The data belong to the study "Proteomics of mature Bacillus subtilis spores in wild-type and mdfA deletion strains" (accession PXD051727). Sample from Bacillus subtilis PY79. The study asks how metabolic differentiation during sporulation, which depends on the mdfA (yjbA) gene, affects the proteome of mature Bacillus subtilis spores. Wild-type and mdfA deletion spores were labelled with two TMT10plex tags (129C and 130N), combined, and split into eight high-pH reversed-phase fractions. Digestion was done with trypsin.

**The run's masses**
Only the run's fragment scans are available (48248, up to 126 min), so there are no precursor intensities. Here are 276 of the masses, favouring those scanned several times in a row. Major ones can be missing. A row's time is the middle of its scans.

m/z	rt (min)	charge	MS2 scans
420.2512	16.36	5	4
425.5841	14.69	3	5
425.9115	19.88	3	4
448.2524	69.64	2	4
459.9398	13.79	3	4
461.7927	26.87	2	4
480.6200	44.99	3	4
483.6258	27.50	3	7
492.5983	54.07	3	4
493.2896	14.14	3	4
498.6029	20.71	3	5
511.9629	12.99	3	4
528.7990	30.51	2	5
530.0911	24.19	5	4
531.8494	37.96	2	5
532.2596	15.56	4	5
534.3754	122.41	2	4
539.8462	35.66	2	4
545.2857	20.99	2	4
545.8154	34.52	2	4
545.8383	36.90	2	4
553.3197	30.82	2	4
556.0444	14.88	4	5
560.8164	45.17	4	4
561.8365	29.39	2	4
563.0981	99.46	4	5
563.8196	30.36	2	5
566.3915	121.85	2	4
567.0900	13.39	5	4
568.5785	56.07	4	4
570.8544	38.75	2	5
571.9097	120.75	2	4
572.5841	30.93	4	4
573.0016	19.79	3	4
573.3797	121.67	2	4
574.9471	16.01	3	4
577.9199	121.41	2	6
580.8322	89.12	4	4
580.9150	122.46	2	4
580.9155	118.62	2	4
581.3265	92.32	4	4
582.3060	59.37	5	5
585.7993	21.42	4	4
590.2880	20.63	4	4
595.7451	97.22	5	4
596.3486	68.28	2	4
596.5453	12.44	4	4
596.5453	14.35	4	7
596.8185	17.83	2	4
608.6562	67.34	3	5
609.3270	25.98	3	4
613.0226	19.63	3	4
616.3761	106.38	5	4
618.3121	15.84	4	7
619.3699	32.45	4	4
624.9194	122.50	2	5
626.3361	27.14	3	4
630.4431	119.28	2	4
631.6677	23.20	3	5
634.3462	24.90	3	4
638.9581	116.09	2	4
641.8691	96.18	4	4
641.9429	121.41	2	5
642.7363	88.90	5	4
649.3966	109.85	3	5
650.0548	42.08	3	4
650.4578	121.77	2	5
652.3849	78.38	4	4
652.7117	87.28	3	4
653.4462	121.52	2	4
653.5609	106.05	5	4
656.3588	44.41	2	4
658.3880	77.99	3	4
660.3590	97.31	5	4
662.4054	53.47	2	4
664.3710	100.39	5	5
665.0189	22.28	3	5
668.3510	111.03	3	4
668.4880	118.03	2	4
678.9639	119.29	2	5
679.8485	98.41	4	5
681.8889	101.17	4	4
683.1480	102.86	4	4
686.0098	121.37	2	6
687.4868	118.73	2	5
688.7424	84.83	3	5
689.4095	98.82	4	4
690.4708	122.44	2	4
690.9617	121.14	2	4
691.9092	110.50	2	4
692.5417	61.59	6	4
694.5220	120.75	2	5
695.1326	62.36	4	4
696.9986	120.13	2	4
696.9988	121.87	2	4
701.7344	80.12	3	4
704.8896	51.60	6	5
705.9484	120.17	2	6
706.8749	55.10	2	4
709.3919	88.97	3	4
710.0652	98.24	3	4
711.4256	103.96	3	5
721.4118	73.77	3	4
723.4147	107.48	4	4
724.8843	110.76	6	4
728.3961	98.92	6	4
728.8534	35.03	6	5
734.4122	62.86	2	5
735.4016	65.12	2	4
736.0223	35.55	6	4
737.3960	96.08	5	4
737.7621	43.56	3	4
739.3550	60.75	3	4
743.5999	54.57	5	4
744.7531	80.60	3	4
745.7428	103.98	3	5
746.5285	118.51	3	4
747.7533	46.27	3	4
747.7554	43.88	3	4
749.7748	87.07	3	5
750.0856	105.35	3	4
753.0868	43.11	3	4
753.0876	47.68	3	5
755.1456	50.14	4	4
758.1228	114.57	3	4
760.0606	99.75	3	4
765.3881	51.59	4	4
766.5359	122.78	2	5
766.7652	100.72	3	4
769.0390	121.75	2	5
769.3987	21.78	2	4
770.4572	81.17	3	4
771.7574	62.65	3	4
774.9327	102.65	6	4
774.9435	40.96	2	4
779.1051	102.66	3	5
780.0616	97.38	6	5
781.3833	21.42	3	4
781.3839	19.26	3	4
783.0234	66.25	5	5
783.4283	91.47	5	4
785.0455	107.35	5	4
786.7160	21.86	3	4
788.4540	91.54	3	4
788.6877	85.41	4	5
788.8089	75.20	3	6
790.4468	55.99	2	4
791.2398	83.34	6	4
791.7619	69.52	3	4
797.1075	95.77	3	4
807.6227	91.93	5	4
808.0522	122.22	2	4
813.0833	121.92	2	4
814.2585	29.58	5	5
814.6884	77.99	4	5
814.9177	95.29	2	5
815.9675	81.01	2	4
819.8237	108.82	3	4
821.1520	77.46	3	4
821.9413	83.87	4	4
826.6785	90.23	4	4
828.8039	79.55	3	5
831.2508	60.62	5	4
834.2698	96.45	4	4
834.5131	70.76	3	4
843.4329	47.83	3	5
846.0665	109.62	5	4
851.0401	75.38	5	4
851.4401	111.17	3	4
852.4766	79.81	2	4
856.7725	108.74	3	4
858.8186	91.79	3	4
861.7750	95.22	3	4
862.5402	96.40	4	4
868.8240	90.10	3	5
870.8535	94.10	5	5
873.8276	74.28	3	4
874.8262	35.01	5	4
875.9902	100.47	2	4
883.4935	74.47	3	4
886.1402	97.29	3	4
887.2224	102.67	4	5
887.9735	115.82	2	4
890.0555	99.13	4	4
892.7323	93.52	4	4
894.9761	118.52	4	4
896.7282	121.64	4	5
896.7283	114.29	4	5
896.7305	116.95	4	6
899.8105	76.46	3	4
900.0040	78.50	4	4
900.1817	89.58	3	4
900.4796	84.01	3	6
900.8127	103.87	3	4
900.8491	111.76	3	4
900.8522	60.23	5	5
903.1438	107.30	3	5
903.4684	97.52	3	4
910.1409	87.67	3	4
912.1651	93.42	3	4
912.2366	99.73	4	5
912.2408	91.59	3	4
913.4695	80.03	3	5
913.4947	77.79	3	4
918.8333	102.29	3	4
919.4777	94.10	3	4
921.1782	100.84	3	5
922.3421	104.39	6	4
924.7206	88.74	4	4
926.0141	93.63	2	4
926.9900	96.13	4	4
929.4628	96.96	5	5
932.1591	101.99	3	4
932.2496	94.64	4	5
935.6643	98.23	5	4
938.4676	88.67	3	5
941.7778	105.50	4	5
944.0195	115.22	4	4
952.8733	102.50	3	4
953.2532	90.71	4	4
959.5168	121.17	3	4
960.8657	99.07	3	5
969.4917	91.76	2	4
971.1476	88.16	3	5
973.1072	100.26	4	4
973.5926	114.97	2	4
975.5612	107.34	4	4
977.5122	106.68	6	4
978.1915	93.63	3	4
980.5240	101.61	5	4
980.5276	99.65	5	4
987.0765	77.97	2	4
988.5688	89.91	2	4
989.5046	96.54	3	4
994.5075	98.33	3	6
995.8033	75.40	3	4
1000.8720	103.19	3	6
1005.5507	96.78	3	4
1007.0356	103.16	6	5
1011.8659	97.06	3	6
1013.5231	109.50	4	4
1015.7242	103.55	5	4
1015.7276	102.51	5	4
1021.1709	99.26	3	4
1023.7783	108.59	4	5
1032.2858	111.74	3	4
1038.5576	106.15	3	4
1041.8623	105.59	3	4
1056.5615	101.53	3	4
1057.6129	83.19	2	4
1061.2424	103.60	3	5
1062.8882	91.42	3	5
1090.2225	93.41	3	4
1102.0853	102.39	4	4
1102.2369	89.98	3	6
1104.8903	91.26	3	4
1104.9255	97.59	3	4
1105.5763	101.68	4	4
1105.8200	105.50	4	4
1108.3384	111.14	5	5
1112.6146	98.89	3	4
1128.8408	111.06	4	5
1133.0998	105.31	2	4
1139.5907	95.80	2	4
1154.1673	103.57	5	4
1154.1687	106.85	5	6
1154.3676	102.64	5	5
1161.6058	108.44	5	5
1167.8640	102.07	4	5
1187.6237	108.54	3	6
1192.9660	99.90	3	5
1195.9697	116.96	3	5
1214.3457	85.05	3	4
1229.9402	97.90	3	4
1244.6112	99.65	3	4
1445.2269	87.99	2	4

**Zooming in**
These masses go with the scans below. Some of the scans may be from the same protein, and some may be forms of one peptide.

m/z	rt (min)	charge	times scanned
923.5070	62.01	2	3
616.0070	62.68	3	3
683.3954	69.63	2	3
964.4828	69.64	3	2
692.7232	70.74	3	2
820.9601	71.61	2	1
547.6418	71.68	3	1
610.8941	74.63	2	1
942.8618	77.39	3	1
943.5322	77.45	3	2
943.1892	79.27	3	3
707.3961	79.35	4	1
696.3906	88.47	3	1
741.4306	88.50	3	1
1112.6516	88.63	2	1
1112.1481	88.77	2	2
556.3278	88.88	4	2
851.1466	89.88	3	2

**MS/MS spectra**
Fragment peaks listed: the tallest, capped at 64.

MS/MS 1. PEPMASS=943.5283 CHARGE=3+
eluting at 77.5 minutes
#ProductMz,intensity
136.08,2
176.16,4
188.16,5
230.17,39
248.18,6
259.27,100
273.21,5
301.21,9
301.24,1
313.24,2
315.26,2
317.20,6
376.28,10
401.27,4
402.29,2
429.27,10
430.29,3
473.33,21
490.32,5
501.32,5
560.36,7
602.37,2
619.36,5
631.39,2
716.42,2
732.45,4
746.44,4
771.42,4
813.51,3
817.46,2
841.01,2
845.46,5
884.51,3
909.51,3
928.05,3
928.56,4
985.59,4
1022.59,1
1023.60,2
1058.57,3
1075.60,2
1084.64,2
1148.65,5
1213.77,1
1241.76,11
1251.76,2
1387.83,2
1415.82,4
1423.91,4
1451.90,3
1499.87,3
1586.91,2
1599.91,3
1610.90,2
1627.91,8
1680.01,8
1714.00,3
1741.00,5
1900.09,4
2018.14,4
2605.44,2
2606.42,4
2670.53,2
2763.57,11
Call: (tmt)-SLATNEVNK(tmt)M(ox)EILYWSPK(tmt) as its M+2 isotope (very strong)
Labelled peaks: 136.08 -> Imm-Y, 230.17 -> cleaved tag, 317.20 -> b1, 376.28 -> y1, 402.29 -> a2, 430.29 -> b2, 473.33 -> y2, 501.32 -> b3, 560.36 -> y3, 602.37 -> b4, 716.42 -> b5, 746.44 -> y4, 817.46 -> a6, 845.46 -> b6, 909.51 -> y5, 1022.59 -> y6, 1058.57 -> b8, 1387.83 -> a9, 1415.82 -> b9, 1627.91 -> b11-CH4SO, 1741.00 -> b12-CH4SO

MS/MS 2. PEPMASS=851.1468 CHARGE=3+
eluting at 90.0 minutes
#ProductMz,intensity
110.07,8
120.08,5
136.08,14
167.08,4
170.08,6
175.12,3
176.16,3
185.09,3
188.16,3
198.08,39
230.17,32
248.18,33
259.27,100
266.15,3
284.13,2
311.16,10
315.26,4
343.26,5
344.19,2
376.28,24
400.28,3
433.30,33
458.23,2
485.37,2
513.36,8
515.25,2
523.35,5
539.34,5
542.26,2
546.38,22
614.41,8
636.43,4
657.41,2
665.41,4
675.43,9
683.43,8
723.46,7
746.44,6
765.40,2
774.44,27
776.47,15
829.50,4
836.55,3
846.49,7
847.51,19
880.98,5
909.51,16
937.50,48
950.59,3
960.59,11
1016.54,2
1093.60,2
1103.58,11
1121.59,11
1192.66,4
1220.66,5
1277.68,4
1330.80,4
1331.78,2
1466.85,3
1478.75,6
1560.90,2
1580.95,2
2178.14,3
Call: (tmt)-IGITC(cam)YPSVGGSGIIATELGK(tmt) (very strong)
Labelled peaks: 136.08 -> Imm-Y, 167.08 -> internal PS-H2O, 185.09 -> internal PS, 230.17 -> cleaved tag, 315.26 -> a1, 343.26 -> b1, 376.28 -> y1, 400.28 -> b2, 433.30 -> y2, 485.37 -> a3, 513.36 -> b3, 546.38 -> y3, 614.41 -> b4, 657.41 -> y4-H2O, 675.43 -> y4, 746.44 -> a5, 774.44 -> b5, 776.47 -> y5, 829.50 -> y6-H2O, 847.51 -> y6, 880.98 -> y16-NH3²⁺, 909.51 -> a6, 937.50 -> b6, 960.59 -> y7, 1016.54 -> b7-H2O, 1093.60 -> a8, 1103.58 -> b8-H2O, 1121.59 -> b8, 1192.66 -> a9, 1220.66 -> b9, 1277.68 -> b10, 1331.78 -> y12, 1478.75 -> b13

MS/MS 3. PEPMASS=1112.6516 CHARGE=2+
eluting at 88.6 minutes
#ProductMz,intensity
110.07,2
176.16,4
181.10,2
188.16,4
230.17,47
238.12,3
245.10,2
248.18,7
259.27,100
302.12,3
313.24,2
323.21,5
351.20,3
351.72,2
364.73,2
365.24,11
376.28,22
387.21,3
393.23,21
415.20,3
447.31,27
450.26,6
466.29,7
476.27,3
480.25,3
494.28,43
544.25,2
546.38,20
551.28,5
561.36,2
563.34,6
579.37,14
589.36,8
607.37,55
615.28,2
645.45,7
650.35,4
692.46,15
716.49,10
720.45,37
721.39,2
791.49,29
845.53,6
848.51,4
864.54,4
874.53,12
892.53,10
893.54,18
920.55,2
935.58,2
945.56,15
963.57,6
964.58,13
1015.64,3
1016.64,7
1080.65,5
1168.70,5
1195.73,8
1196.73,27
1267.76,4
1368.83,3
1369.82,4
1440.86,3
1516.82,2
Call: (tmt)-YTLIATAPM(ox)GIEAVVAK(tmt) as its M+2 isotope (very strong)
Labelled peaks: 230.17 -> cleaved tag, 245.10 -> internal PM(ox), 302.12 -> internal PM(ox)G, 365.24 -> a1, 376.28 -> y1, 393.23 -> b1, 415.20 -> internal PM(ox)GI, 447.31 -> y2, 466.29 -> a2, 476.27 -> b2-H2O, 494.28 -> b2, 544.25 -> internal PM(ox)GIE, 546.38 -> y3, 579.37 -> a3, 589.36 -> b3-H2O, 607.37 -> b3, 615.28 -> internal PM(ox)GIEA, 645.45 -> y4, 692.46 -> a4, 716.49 -> y5, 720.45 -> b4, 791.49 -> b5, 845.53 -> y6, 864.54 -> a6, 874.53 -> b6-H2O, 892.53 -> b6, 893.54 -> b6+i, 935.58 -> a7, 945.56 -> b7-H2O, 963.57 -> b7, 964.58 -> b7+i, 1015.64 -> y8, 1016.64 -> y8+i, 1195.73 -> y10-CH4SO, 1196.73 -> y10-CH4SO+i

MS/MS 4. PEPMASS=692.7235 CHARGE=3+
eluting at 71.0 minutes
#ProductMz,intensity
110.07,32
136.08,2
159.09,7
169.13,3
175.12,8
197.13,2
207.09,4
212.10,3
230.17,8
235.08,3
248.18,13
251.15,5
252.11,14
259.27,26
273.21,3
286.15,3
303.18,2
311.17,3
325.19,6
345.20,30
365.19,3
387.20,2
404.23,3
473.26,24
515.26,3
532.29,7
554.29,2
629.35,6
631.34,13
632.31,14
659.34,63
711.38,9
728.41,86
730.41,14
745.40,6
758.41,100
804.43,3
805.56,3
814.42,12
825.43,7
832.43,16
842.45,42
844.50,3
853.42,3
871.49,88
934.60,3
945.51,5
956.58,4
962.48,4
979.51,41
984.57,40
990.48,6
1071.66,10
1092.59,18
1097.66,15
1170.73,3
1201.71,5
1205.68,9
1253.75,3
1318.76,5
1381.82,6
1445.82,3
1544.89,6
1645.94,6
Call: (tmt)-N(deam)QWVIIIHNPVQTQR (very strong)
Labelled peaks: 110.07 -> Imm-H, 159.09 -> Imm-W, 169.13 -> internal PV-CO, 175.12 -> y1, 197.13 -> internal PV, 212.10 -> internal NP, 230.17 -> cleaved tag, 251.15 -> internal IH, 252.11 -> internal HN, 286.15 -> y2-NH3, 303.18 -> y2, 311.17 -> internal NPV, 325.19 -> internal PVQ, 345.20 -> b1, 365.19 -> internal IHN, 387.20 -> y3-NH3, 404.23 -> y3, 473.26 -> b2, 515.26 -> y4-NH3, 532.29 -> y4, 554.29 -> internal PVQTQ, 659.34 -> b3, 711.38 -> y6-NH3, 728.41 -> y6, 730.41 -> a4, 758.41 -> b4, 825.43 -> y7-NH3, 842.45 -> y7, 871.49 -> b5, 956.58 -> a6, 962.48 -> y8-NH3, 979.51 -> y8, 984.57 -> b6, 1092.59 -> y9, 1097.66 -> b7, 1205.68 -> y10, 1318.76 -> y11, 1445.82 -> b10, 1544.89 -> b11

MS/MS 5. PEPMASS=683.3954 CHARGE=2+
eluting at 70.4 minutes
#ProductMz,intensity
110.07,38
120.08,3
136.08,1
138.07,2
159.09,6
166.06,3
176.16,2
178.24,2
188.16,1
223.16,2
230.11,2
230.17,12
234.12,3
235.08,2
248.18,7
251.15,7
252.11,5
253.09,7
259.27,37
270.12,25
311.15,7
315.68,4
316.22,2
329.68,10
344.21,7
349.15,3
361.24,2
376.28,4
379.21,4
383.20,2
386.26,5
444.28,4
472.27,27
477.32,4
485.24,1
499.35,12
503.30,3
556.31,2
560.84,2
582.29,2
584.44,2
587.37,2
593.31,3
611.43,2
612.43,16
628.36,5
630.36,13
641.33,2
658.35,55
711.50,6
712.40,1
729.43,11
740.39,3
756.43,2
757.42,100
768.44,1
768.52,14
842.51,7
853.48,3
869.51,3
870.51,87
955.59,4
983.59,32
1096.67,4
Call: (tmt)-NQWVIIIHN (very strong)
Labelled peaks: 110.07 -> Imm-H, 159.09 -> Imm-W, 223.16 -> internal IH-CO, 230.17 -> cleaved tag, 251.15 -> internal IH, 252.11 -> y2-H2O, 253.09 -> y2-NH3, 270.12 -> y2, 316.22 -> a1, 344.21 -> b1, 383.20 -> y3, 444.28 -> a2, 472.27 -> b2, 630.36 -> a3, 641.33 -> b3-NH3, 658.35 -> b3, 729.43 -> a4, 740.39 -> b4-NH3, 757.42 -> b4, 842.51 -> a5, 853.48 -> b5-NH3, 870.51 -> b5, 955.59 -> a6, 983.59 -> b6, 1096.67 -> b7

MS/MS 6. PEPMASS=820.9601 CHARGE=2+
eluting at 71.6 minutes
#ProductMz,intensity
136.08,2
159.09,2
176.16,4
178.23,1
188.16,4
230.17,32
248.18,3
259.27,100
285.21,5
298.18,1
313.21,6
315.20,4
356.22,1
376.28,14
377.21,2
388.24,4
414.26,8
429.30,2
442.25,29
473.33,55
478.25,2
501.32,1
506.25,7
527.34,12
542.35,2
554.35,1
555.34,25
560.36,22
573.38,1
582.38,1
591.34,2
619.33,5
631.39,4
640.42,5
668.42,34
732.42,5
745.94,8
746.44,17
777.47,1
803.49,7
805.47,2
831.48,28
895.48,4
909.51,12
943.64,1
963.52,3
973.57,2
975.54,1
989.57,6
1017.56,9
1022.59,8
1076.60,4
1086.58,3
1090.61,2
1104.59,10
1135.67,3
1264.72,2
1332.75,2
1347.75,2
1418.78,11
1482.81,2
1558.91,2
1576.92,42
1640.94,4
Call: (tmt)-M(ox)EILYWSPK(tmt) (very strong)
Labelled peaks: 136.08 -> Imm-Y, 159.09 -> Imm-W, 230.17 -> cleaved tag, 356.22 -> internal EIL, 376.28 -> y1, 377.21 -> b1, 442.25 -> b2-CH4SO, 473.33 -> y2, 478.25 -> a2, 506.25 -> b2, 542.35 -> y3-H2O, 555.34 -> b3-CH4SO, 560.36 -> y3, 591.34 -> a3, 619.33 -> b3, 668.42 -> b4-CH4SO, 732.42 -> b4, 746.44 -> y4, 831.48 -> b5-CH4SO, 895.48 -> b5, 909.51 -> y5, 1017.56 -> b6-CH4SO, 1022.59 -> y6, 1104.59 -> b7-CH4SO, 1135.67 -> y7, 1264.72 -> y8

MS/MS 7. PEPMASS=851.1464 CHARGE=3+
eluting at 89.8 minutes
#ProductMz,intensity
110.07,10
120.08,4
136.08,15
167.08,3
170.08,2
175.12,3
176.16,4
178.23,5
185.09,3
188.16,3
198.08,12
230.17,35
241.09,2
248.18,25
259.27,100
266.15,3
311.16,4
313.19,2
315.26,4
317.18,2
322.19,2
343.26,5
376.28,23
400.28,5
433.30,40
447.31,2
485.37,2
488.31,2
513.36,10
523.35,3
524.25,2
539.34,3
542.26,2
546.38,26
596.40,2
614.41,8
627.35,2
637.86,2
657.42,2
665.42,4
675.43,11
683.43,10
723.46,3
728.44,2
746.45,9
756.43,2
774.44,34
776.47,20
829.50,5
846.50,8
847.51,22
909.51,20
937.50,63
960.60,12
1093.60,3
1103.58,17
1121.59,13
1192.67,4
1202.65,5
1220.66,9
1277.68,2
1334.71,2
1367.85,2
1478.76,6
Same precursor as scan 2 and at about the same time. Shared peaks include that scan's b13, y1, y2, y3, y4, y5, y6 and y7.
Call: (tmt)-IGITC(cam)YPSVGGSGIIATELGK(tmt) (very strong)
Labelled peaks: 136.08 -> Imm-Y, 167.08 -> internal PS-H2O, 185.09 -> internal PS, 230.17 -> cleaved tag, 315.26 -> a1, 343.26 -> b1, 376.28 -> y1, 400.28 -> b2, 433.30 -> y2, 485.37 -> a3, 513.36 -> b3, 546.38 -> y3, 596.40 -> b4-H2O, 614.41 -> b4, 657.42 -> y4-H2O, 675.43 -> y4, 746.45 -> a5, 756.43 -> b5-H2O, 774.44 -> b5, 776.47 -> y5, 829.50 -> y6-H2O, 847.51 -> y6, 909.51 -> a6, 937.50 -> b6, 960.60 -> y7, 1093.60 -> a8, 1103.58 -> b8-H2O, 1121.59 -> b8, 1192.67 -> a9, 1202.65 -> b9-H2O, 1220.66 -> b9, 1277.68 -> b10, 1334.71 -> b11, 1478.76 -> b13

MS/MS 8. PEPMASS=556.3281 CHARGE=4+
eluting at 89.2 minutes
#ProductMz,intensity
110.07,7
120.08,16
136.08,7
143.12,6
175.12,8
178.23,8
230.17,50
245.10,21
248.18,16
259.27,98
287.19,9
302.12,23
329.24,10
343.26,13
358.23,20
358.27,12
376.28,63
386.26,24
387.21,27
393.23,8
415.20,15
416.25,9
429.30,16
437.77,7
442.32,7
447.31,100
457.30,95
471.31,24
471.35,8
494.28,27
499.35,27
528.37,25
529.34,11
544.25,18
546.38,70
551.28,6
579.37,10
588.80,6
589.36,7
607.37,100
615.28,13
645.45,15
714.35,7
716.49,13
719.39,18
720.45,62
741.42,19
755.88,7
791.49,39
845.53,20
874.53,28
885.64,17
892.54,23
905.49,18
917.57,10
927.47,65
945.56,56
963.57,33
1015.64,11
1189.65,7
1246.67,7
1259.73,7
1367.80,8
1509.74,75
Call: (tmt)-YTLIATAPM(ox)GIEAVVAK(tmt) (very strong)
Labelled peaks: 136.08 -> Imm-Y, 230.17 -> cleaved tag, 245.10 -> internal PM(ox), 302.12 -> internal PM(ox)G, 358.27 -> y1-H2O, 376.28 -> y1, 393.23 -> b1, 415.20 -> internal PM(ox)GI, 429.30 -> y2-H2O, 447.31 -> y2, 494.28 -> b2, 528.37 -> y3-H2O, 544.25 -> internal PM(ox)GIE, 546.38 -> y3, 579.37 -> a3, 589.36 -> b3-H2O, 607.37 -> b3, 615.28 -> internal PM(ox)GIEA, 645.45 -> y4, 716.49 -> y5, 720.45 -> b4, 791.49 -> b5, 845.53 -> y6, 874.53 -> b6-H2O, 892.54 -> b6, 945.56 -> b7-H2O, 963.57 -> b7, 1015.64 -> y8, 1189.65 -> b9-H2O, 1246.67 -> b10-H2O, 1259.73 -> y10

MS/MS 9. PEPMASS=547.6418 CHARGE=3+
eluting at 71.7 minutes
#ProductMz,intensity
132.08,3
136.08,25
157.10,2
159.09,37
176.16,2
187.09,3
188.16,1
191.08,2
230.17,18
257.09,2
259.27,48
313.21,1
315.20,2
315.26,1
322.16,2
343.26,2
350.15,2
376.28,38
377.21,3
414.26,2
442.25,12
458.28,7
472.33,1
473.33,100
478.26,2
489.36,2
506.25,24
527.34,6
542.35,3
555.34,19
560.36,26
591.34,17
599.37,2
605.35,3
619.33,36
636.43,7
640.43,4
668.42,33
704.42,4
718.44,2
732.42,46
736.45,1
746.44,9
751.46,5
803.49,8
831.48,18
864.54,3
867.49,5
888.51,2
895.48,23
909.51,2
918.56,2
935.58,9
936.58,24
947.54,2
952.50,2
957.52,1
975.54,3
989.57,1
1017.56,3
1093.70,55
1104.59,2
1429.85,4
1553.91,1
The same neutral mass as scan 6, in a different charge state and at about the same time. Shared peaks include scan 6's b3, b4, b5, y1, y2, y3, y4 and y5.
Call: (tmt)-M(ox)EILYWSPK(tmt) (very strong)
Labelled peaks: 136.08 -> Imm-Y, 159.09 -> Imm-W, 230.17 -> cleaved tag, 322.16 -> internal YW-CO, 350.15 -> internal YW, 376.28 -> y1, 377.21 -> b1, 442.25 -> b2-CH4SO, 473.33 -> y2, 478.26 -> a2, 506.25 -> b2, 542.35 -> y3-H2O, 555.34 -> b3-CH4SO, 560.36 -> y3, 591.34 -> a3, 619.33 -> b3, 668.42 -> b4-CH4SO, 704.42 -> a4, 732.42 -> b4, 746.44 -> y4, 831.48 -> b5-CH4SO, 867.49 -> a5, 895.48 -> b5, 909.51 -> y5, 1017.56 -> b6-CH4SO, 1104.59 -> b7-CH4SO

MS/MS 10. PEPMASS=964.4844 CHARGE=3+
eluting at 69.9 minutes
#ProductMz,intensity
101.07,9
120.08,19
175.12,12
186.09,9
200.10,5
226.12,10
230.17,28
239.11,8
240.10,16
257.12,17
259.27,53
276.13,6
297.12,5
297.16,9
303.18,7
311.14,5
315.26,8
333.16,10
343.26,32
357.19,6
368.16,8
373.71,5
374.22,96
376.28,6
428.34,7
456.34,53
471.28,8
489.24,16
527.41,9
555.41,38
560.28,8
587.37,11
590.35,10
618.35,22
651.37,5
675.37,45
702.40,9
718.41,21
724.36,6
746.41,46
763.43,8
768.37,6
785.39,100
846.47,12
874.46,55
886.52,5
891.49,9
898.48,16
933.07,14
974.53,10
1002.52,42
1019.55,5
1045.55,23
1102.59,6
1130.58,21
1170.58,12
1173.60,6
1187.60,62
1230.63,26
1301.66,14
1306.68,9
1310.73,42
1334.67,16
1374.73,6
Call: no peptide assigned

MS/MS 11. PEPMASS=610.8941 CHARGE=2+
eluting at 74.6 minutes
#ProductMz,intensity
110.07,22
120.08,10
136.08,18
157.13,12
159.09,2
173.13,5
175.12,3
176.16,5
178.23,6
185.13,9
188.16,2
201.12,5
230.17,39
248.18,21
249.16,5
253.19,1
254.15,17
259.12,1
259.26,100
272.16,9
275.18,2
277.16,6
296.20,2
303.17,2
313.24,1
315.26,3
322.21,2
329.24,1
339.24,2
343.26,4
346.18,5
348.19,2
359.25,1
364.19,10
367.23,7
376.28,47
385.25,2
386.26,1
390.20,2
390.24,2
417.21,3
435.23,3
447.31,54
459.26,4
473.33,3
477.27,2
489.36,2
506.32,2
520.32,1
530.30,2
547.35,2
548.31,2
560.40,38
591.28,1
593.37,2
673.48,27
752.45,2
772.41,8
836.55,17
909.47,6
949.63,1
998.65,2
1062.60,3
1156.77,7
Call: AISLYLIAK(tmt) (very strong)
Labelled peaks: 136.08 -> Imm-Y, 157.13 -> a2, 173.13 -> internal IS-CO, 185.13 -> b2, 201.12 -> internal IS, 230.17 -> cleaved tag, 249.16 -> internal LY-CO, 254.15 -> b3-H2O, 272.16 -> b3, 277.16 -> internal LY, 346.18 -> internal SLY-H2O, 359.25 -> y1-NH3, 364.19 -> internal SLY, 367.23 -> b4-H2O, 376.28 -> y1, 385.25 -> b4, 390.24 -> internal LYL, 447.31 -> y2, 477.27 -> internal ISLY, 520.32 -> a5, 530.30 -> b5-H2O, 548.31 -> b5, 560.40 -> y3, 673.48 -> y4, 836.55 -> y5, 949.63 -> y6

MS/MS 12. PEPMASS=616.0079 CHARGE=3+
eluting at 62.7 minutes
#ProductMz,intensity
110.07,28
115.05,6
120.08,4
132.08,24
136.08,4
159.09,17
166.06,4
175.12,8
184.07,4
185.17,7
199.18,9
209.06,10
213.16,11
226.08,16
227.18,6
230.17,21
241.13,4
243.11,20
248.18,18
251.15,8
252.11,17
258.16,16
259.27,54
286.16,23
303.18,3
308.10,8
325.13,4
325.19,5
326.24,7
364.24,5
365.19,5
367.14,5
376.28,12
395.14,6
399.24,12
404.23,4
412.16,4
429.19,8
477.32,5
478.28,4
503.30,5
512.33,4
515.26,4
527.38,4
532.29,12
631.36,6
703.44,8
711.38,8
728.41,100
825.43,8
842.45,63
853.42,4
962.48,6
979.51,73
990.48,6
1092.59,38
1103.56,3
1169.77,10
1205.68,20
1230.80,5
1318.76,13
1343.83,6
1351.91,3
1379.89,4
Relative to scan 4, the neutral mass is about 230.15 Da lighter. The peaks in common include scan 4's y3, y4, y6, y7, y8, y9, y10 and y11. Shifted by that mass: that scan's b2 to 243.11, b3 to 429.19.
Call: NQWVIIIHNPVQTQR (very strong)
Labelled peaks: 110.07 -> Imm-H, 159.09 -> Imm-W, 175.12 -> y1, 185.17 -> internal VI-CO, 199.18 -> internal II-CO, 213.16 -> internal VI, 226.08 -> b2-NH3, 227.18 -> internal II, 243.11 -> b2, 251.15 -> internal IH, 252.11 -> internal HN, 258.16 -> internal WV-CO, 286.16 -> internal WV, 303.18 -> y2, 325.19 -> internal PVQ, 326.24 -> internal VII, 364.24 -> internal IIH, 365.19 -> internal IHN, 399.24 -> internal WVI, 404.23 -> y3, 412.16 -> b3-NH3, 429.19 -> b3, 477.32 -> internal IIIH, 478.28 -> internal IIHN, 512.33 -> internal WVII, 515.26 -> y4-NH3, 532.29 -> y4, 631.36 -> y5, 711.38 -> y6-NH3, 728.41 -> y6, 825.43 -> y7-NH3, 842.45 -> y7, 962.48 -> y8-NH3, 979.51 -> y8, 1092.59 -> y9, 1205.68 -> y10, 1318.76 -> y11

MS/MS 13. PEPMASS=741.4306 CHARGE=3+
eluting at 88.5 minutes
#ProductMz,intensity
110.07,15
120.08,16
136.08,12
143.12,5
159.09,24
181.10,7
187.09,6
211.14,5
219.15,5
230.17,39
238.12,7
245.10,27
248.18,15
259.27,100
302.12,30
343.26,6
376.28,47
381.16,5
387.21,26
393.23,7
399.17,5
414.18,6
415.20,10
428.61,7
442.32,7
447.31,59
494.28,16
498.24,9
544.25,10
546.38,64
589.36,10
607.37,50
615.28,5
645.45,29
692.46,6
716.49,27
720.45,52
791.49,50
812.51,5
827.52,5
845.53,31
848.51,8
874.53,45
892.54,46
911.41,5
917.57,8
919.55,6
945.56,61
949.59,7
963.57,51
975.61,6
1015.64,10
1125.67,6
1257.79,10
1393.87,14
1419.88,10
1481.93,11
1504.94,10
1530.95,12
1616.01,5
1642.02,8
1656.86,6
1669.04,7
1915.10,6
Same neutral mass as scan 8, at another charge. The peaks in common include that scan's b7, y1, y2, y3, y4, y5, y6 and y8.
Call: (tmt)-YTLIATAPM(ox)GIEAVVAK(tmt) (very strong)
Labelled peaks: 136.08 -> Imm-Y, 230.17 -> cleaved tag, 245.10 -> internal PM(ox), 302.12 -> internal PM(ox)G, 376.28 -> y1, 393.23 -> b1, 415.20 -> internal PM(ox)GI, 447.31 -> y2, 494.28 -> b2, 544.25 -> internal PM(ox)GIE, 546.38 -> y3, 589.36 -> b3-H2O, 607.37 -> b3, 615.28 -> internal PM(ox)GIEA, 645.45 -> y4, 692.46 -> a4, 716.49 -> y5, 720.45 -> b4, 791.49 -> b5, 827.52 -> y6-H2O, 845.53 -> y6, 874.53 -> b6-H2O, 892.54 -> b6, 945.56 -> b7-H2O, 963.57 -> b7, 1015.64 -> y8

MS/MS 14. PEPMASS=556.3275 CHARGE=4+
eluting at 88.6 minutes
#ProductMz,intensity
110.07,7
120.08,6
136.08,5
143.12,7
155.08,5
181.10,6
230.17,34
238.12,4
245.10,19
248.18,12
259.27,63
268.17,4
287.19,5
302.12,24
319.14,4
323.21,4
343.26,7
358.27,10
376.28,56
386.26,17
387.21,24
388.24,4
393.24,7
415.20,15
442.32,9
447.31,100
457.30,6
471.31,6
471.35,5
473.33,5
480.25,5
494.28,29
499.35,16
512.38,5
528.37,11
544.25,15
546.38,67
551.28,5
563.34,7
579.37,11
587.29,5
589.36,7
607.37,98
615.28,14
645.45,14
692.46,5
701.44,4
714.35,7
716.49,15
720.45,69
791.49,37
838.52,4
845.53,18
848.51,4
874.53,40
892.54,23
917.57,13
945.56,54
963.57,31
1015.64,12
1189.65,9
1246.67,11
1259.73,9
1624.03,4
The same precursor as scan 8. The peaks in common include scan 8's y1, y2, y3, y4, y5, y6, y8 and y10.
Call: (tmt)-YTLIATAPM(ox)GIEAVVAK(tmt) (very strong)
Labelled peaks: 136.08 -> Imm-Y, 230.17 -> cleaved tag, 245.10 -> internal PM(ox), 302.12 -> internal PM(ox)G, 358.27 -> y1-H2O, 376.28 -> y1, 393.24 -> b1, 415.20 -> internal PM(ox)GI, 447.31 -> y2, 494.28 -> b2, 528.37 -> y3-H2O, 544.25 -> internal PM(ox)GIE, 546.38 -> y3, 579.37 -> a3, 589.36 -> b3-H2O, 607.37 -> b3, 615.28 -> internal PM(ox)GIEA, 645.45 -> y4, 692.46 -> a4, 716.49 -> y5, 720.45 -> b4, 791.49 -> b5, 845.53 -> y6, 874.53 -> b6-H2O, 892.54 -> b6, 945.56 -> b7-H2O, 963.57 -> b7, 1015.64 -> y8, 1189.65 -> b9-H2O, 1246.67 -> b10-H2O, 1259.73 -> y10

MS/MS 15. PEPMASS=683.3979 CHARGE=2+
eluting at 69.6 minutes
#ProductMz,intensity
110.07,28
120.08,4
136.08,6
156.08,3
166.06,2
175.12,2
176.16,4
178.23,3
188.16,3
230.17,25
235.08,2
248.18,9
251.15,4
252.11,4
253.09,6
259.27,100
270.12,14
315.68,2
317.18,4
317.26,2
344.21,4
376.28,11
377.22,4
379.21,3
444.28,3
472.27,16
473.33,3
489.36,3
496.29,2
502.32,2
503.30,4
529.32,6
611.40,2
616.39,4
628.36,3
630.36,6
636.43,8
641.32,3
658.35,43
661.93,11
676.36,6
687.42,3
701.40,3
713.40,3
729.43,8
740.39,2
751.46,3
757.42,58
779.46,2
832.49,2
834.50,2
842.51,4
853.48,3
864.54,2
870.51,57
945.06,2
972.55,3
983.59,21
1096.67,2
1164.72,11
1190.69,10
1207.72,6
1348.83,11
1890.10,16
Same precursor as scan 5. Shared peaks include scan 5's b1, b2, b3, b4, b5, b6, b7 and y2.
Call: (tmt)-NQWVIIIHN (very strong)
Labelled peaks: 110.07 -> Imm-H, 230.17 -> cleaved tag, 251.15 -> internal IH, 252.11 -> y2-H2O, 253.09 -> y2-NH3, 270.12 -> y2, 344.21 -> b1, 444.28 -> a2, 472.27 -> b2, 496.29 -> y4, 630.36 -> a3, 641.32 -> b3-NH3, 658.35 -> b3, 729.43 -> a4, 740.39 -> b4-NH3, 757.42 -> b4, 842.51 -> a5, 853.48 -> b5-NH3, 870.51 -> b5, 983.59 -> b6, 1096.67 -> b7

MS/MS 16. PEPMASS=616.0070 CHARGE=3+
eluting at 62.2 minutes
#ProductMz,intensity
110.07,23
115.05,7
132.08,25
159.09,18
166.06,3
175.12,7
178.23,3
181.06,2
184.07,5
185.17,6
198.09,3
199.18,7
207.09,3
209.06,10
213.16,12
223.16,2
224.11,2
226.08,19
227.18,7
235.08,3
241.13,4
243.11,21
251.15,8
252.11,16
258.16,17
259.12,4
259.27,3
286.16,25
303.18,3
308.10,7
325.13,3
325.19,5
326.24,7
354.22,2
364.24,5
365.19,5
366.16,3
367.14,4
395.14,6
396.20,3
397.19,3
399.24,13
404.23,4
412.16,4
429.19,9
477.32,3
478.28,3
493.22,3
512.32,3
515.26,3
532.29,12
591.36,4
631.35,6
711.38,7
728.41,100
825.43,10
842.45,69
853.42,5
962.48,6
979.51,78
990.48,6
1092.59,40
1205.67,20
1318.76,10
Same precursor as scan 12. Shared peaks include scan 12's y4, y5, y6, y7, y8, y9, y10 and y11.
Call: NQWVIIIHNPVQTQR (very strong)
Labelled peaks: 110.07 -> Imm-H, 159.09 -> Imm-W, 175.12 -> y1, 185.17 -> internal VI-CO, 199.18 -> internal II-CO, 213.16 -> internal VI, 223.16 -> internal IH-CO, 224.11 -> internal HN-CO, 226.08 -> b2-NH3, 227.18 -> internal II, 243.11 -> b2, 251.15 -> internal IH, 252.11 -> internal HN, 258.16 -> internal WV-CO, 286.16 -> internal WV, 303.18 -> y2, 325.19 -> internal PVQ, 326.24 -> internal VII, 364.24 -> internal IIH, 365.19 -> internal IHN, 399.24 -> internal WVI, 404.23 -> y3, 412.16 -> b3-NH3, 429.19 -> b3, 477.32 -> internal IIIH, 478.28 -> internal IIHN, 512.32 -> internal WVII, 515.26 -> y4-NH3, 532.29 -> y4, 631.35 -> y5, 711.38 -> y6-NH3, 728.41 -> y6, 825.43 -> y7-NH3, 842.45 -> y7, 962.48 -> y8-NH3, 979.51 -> y8, 1092.59 -> y9, 1205.67 -> y10, 1318.76 -> y11

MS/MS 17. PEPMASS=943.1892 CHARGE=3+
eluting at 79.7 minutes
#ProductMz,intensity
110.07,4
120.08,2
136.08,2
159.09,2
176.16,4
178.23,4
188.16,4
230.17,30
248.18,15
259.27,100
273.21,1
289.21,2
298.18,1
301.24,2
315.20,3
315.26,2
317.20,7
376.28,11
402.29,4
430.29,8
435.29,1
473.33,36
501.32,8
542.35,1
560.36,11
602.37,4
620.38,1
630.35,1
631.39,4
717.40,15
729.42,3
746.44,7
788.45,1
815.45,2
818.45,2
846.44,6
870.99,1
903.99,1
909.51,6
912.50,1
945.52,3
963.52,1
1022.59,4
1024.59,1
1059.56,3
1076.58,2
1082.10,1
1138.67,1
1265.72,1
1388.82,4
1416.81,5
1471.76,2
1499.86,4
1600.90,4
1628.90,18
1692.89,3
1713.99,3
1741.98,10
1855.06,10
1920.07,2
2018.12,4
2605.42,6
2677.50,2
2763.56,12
Against scan 6, the neutral mass is about 1186.64 Da heavier. The peaks in common include scan 6's y1, y2, y3, y4, y5 and y6. Moved by the same mass: scan 6's b2 to 1692.89 (b11 here).
Call: (tmt)-SLATN(deam)EVNK(tmt)M(ox)EILYWSPK(tmt) (very strong)
Labelled peaks: 136.08 -> Imm-Y, 159.09 -> Imm-W, 230.17 -> cleaved tag, 289.21 -> a1, 317.20 -> b1, 376.28 -> y1, 402.29 -> a2, 430.29 -> b2, 473.33 -> y2, 501.32 -> b3, 542.35 -> y3-H2O, 560.36 -> y3, 602.37 -> b4, 717.40 -> b5, 729.42 -> y4-NH3, 746.44 -> y4, 818.45 -> a6, 846.44 -> b6, 909.51 -> y5, 945.52 -> b7, 1022.59 -> y6, 1059.56 -> b8, 1388.82 -> a9, 1416.81 -> b9, 1499.86 -> b10-CH4SO, 1628.90 -> b11-CH4SO, 1692.89 -> b11, 1741.98 -> b12-CH4SO, 1855.06 -> b13-CH4SO, 2018.12 -> b14-CH4SO

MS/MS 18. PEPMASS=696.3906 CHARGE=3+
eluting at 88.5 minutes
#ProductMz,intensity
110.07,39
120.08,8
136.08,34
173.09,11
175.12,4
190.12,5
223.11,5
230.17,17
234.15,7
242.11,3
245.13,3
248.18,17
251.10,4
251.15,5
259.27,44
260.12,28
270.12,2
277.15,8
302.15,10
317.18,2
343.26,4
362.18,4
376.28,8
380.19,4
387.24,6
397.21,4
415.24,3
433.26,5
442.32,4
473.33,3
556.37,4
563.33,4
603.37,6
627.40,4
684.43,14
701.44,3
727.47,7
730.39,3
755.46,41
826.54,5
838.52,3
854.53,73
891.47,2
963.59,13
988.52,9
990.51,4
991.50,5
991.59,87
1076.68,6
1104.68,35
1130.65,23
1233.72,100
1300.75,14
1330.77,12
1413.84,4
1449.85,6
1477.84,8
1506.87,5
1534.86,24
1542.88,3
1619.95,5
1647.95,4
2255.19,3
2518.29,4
Call: unknown

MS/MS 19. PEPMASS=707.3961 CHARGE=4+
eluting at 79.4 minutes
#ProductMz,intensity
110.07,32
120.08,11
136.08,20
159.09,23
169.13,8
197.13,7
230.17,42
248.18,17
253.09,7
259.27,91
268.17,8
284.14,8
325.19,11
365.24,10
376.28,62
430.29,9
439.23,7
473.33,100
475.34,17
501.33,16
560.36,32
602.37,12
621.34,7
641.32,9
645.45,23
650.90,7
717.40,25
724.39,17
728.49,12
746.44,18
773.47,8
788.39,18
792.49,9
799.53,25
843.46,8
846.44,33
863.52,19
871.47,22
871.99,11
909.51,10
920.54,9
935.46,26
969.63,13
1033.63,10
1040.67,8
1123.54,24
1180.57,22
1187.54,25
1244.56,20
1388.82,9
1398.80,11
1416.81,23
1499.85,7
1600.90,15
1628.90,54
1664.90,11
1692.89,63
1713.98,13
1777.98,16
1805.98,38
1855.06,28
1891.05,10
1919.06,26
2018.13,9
Relative to scan 17, the neutral mass is about 0.99 Da lighter. The peaks in common include scan 17's b2, b3, b4, y1, y2, y3, y4 and y5.
Call: (tmt)-SLATNEVNK(tmt)M(ox)EILYWSPK(tmt) (very strong)
Labelled peaks: 136.08 -> Imm-Y, 159.09 -> Imm-W, 230.17 -> cleaved tag, 376.28 -> y1, 430.29 -> b2, 473.33 -> y2, 501.33 -> b3, 560.36 -> y3, 602.37 -> b4, 746.44 -> y4, 909.51 -> y5, 1398.80 -> b9-NH3

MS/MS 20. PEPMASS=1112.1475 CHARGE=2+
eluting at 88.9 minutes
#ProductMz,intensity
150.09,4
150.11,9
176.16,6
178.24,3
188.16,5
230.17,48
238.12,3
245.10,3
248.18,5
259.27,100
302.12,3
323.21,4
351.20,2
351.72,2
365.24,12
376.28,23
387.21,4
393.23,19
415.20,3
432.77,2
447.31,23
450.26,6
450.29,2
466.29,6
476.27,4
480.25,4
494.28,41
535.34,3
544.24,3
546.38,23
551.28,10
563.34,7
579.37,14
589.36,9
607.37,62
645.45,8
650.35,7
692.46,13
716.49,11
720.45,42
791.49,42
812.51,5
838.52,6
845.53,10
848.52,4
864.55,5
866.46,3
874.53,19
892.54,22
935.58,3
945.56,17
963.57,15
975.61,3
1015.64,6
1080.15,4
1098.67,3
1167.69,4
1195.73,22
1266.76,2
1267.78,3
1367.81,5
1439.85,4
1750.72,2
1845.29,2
Call: (tmt)-YTLIATAPM(ox)GIEAVVAK(tmt) as its M+1 isotope (very strong)
Labelled peaks: 230.17 -> cleaved tag, 245.10 -> internal PM(ox), 302.12 -> internal PM(ox)G, 365.24 -> a1, 376.28 -> y1, 393.23 -> b1, 415.20 -> internal PM(ox)GI, 447.31 -> y2, 466.29 -> a2, 476.27 -> b2-H2O, 494.28 -> b2, 544.24 -> internal PM(ox)GIE, 546.38 -> y3, 579.37 -> a3, 589.36 -> b3-H2O, 607.37 -> b3, 645.45 -> y4, 692.46 -> a4, 716.49 -> y5, 720.45 -> b4, 791.49 -> b5, 845.53 -> y6, 864.55 -> a6, 874.53 -> b6-H2O, 892.54 -> b6, 935.58 -> a7, 945.56 -> b7-H2O, 963.57 -> b7, 1015.64 -> y8, 1098.67 -> y9-CH4SO, 1195.73 -> y10-CH4SO, 1266.76 -> y11-CH4SO, 1367.81 -> y12-CH4SO

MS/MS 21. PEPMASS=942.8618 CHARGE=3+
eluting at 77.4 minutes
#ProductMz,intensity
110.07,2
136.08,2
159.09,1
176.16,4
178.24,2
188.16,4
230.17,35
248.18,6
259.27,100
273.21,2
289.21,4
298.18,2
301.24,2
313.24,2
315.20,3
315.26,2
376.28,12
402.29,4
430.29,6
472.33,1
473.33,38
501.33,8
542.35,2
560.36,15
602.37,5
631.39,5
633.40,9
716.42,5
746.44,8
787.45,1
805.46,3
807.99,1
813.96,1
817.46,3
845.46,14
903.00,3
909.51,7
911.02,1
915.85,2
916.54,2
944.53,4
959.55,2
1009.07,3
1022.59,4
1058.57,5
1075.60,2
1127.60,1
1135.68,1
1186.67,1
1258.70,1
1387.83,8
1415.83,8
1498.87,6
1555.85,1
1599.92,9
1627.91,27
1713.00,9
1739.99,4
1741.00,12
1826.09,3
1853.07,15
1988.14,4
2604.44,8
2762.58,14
The same neutral mass as scan 19, at another charge, but 2 min earlier. Shared peaks include that scan's b2, b3, b4, y1, y2, y3, y4 and y5.
Call: (tmt)-SLATNEVNK(tmt)M(ox)EILYWSPK(tmt) (very strong)
Labelled peaks: 136.08 -> Imm-Y, 159.09 -> Imm-W, 230.17 -> cleaved tag, 289.21 -> a1, 376.28 -> y1, 402.29 -> a2, 430.29 -> b2, 473.33 -> y2, 501.33 -> b3, 542.35 -> y3-H2O, 560.36 -> y3, 602.37 -> b4, 716.42 -> b5, 746.44 -> y4, 817.46 -> a6, 845.46 -> b6, 903.00 -> b12²⁺, 909.51 -> y5, 916.54 -> a7, 944.53 -> b7, 1022.59 -> y6, 1058.57 -> b8, 1135.68 -> y7, 1387.83 -> a9, 1415.83 -> b9, 1498.87 -> b10-CH4SO, 1627.91 -> b11-CH4SO, 1741.00 -> b12-CH4SO

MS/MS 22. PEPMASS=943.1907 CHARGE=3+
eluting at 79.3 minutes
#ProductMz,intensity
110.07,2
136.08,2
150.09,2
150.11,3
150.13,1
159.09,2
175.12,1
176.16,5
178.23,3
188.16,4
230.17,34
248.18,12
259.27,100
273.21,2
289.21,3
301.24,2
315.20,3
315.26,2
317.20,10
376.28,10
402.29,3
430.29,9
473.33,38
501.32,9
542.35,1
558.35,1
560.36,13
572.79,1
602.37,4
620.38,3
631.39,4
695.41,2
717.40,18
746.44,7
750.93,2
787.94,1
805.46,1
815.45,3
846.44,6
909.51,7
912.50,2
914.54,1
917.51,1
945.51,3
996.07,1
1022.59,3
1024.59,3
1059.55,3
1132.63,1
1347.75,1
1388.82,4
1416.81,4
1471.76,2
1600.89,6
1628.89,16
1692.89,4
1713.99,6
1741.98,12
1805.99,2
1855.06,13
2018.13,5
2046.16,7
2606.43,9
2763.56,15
The same precursor as scan 17 and at about the same time. Recurring here: scan 17's b9, b11, y1, y2, y3, y4, y5 and y6.
Call: (tmt)-SLATN(deam)EVNK(tmt)M(ox)EILYWSPK(tmt) (very strong)
Labelled peaks: 136.08 -> Imm-Y, 159.09 -> Imm-W, 230.17 -> cleaved tag, 289.21 -> a1, 317.20 -> b1, 376.28 -> y1, 402.29 -> a2, 430.29 -> b2, 473.33 -> y2, 501.32 -> b3, 542.35 -> y3-H2O, 560.36 -> y3, 602.37 -> b4, 717.40 -> b5, 746.44 -> y4, 846.44 -> b6, 909.51 -> y5, 917.51 -> a7, 945.51 -> b7, 1022.59 -> y6, 1059.55 -> b8, 1347.75 -> y9-CH4SO, 1388.82 -> a9, 1416.81 -> b9, 1628.89 -> b11-CH4SO, 1692.89 -> b11, 1741.98 -> b12-CH4SO, 1805.99 -> b12, 1855.06 -> b13-CH4SO, 2018.13 -> b14-CH4SO

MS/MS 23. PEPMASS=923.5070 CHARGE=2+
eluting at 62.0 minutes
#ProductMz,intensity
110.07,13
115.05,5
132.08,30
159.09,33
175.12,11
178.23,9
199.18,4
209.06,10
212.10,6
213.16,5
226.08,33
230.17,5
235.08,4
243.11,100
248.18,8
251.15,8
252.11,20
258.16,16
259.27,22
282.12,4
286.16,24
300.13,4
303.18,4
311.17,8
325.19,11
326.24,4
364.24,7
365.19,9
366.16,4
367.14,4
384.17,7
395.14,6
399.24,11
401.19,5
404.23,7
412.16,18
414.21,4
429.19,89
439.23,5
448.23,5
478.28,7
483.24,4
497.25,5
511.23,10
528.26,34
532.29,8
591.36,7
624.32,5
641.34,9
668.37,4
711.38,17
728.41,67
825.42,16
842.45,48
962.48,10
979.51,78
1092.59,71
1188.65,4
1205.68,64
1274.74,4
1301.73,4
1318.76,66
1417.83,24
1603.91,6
Same neutral mass as scan 16, in a different charge state and at about the same time. The peaks in common include that scan's y3, y4, y6, y7, y8, y9, y10 and y11.
Call: NQWVIIIHNPVQTQR (very strong)
Labelled peaks: 110.07 -> Imm-H, 159.09 -> Imm-W, 175.12 -> y1, 212.10 -> internal NP, 213.16 -> internal VI, 226.08 -> b2-NH3, 243.11 -> b2, 251.15 -> internal IH, 252.11 -> internal HN, 286.16 -> y2-NH3, 303.18 -> y2, 311.17 -> internal NPV, 325.19 -> internal PVQ, 326.24 -> internal VII, 364.24 -> internal IIH, 365.19 -> internal IHN, 399.24 -> internal WVI, 401.19 -> a3, 404.23 -> y3, 412.16 -> b3-NH3, 414.21 -> internal QWV, 429.19 -> b3, 439.23 -> internal NPVQ, 448.23 -> internal HNPV, 478.28 -> internal IIHN, 511.23 -> b4-NH3, 528.26 -> b4, 532.29 -> y4, 624.32 -> b5-NH3, 641.34 -> b5, 711.38 -> y6-NH3, 728.41 -> y6, 825.42 -> y7-NH3, 842.45 -> y7, 962.48 -> y8-NH3, 979.51 -> y8, 1092.59 -> y9, 1188.65 -> y10-NH3, 1205.68 -> y10, 1301.73 -> y11-NH3, 1318.76 -> y11, 1417.83 -> y12, 1603.91 -> y13

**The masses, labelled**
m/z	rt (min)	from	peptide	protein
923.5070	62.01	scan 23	NQWVIIIHNPVQTQR	yjdH
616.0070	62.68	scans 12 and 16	NQWVIIIHNPVQTQR	yjdH
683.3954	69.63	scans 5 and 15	(tmt)-NQWVIIIHN	yjdH
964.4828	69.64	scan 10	no label	-
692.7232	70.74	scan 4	(tmt)-N(deam)QWVIIIHNPVQTQR	yjdH
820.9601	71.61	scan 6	(tmt)-M(ox)EILYWSPK(tmt)	yjbC
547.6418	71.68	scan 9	(tmt)-M(ox)EILYWSPK(tmt)	yjbC
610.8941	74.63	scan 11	AISLYLIAK(tmt)	yjdH
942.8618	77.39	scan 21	(tmt)-SLATNEVNK(tmt)M(ox)EILYWSPK(tmt)	yjbC
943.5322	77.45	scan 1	(tmt)-SLATNEVNK(tmt)M(ox)EILYWSPK(tmt) as its M+2 isotope	yjbC
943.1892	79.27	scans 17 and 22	(tmt)-SLATN(deam)EVNK(tmt)M(ox)EILYWSPK(tmt)	yjbC
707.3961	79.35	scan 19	(tmt)-SLATNEVNK(tmt)M(ox)EILYWSPK(tmt)	yjbC
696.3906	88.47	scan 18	no label	-
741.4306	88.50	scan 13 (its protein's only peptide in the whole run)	(tmt)-YTLIATAPM(ox)GIEAVVAK(tmt)	ypsC (rests on one peptide)
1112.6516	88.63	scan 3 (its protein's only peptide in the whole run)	(tmt)-YTLIATAPM(ox)GIEAVVAK(tmt) as its M+2 isotope	ypsC (rests on one peptide)
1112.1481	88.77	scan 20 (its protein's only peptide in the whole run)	(tmt)-YTLIATAPM(ox)GIEAVVAK(tmt) as its M+1 isotope	ypsC (rests on one peptide)
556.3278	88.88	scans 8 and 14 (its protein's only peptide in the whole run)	(tmt)-YTLIATAPM(ox)GIEAVVAK(tmt)	ypsC (rests on one peptide)
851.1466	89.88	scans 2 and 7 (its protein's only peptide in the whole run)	(tmt)-IGITC(cam)YPSVGGSGIIATELGK(tmt)	bshA (rests on one peptide)

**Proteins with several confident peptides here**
- Scans 1, 6, 9, 17, 19, 21 and 22: 2 peptides of Putative acetyltransferase YjbC (yjbC, O31601). These scans cover residues 121-138 of its 192 residues.
- Scans 4, 5, 11, 12, 15, 16 and 23: 3 peptides of Uncharacterized protein YjdH (yjdH, O31649). These scans cover residues 107-130 of its 131 residues.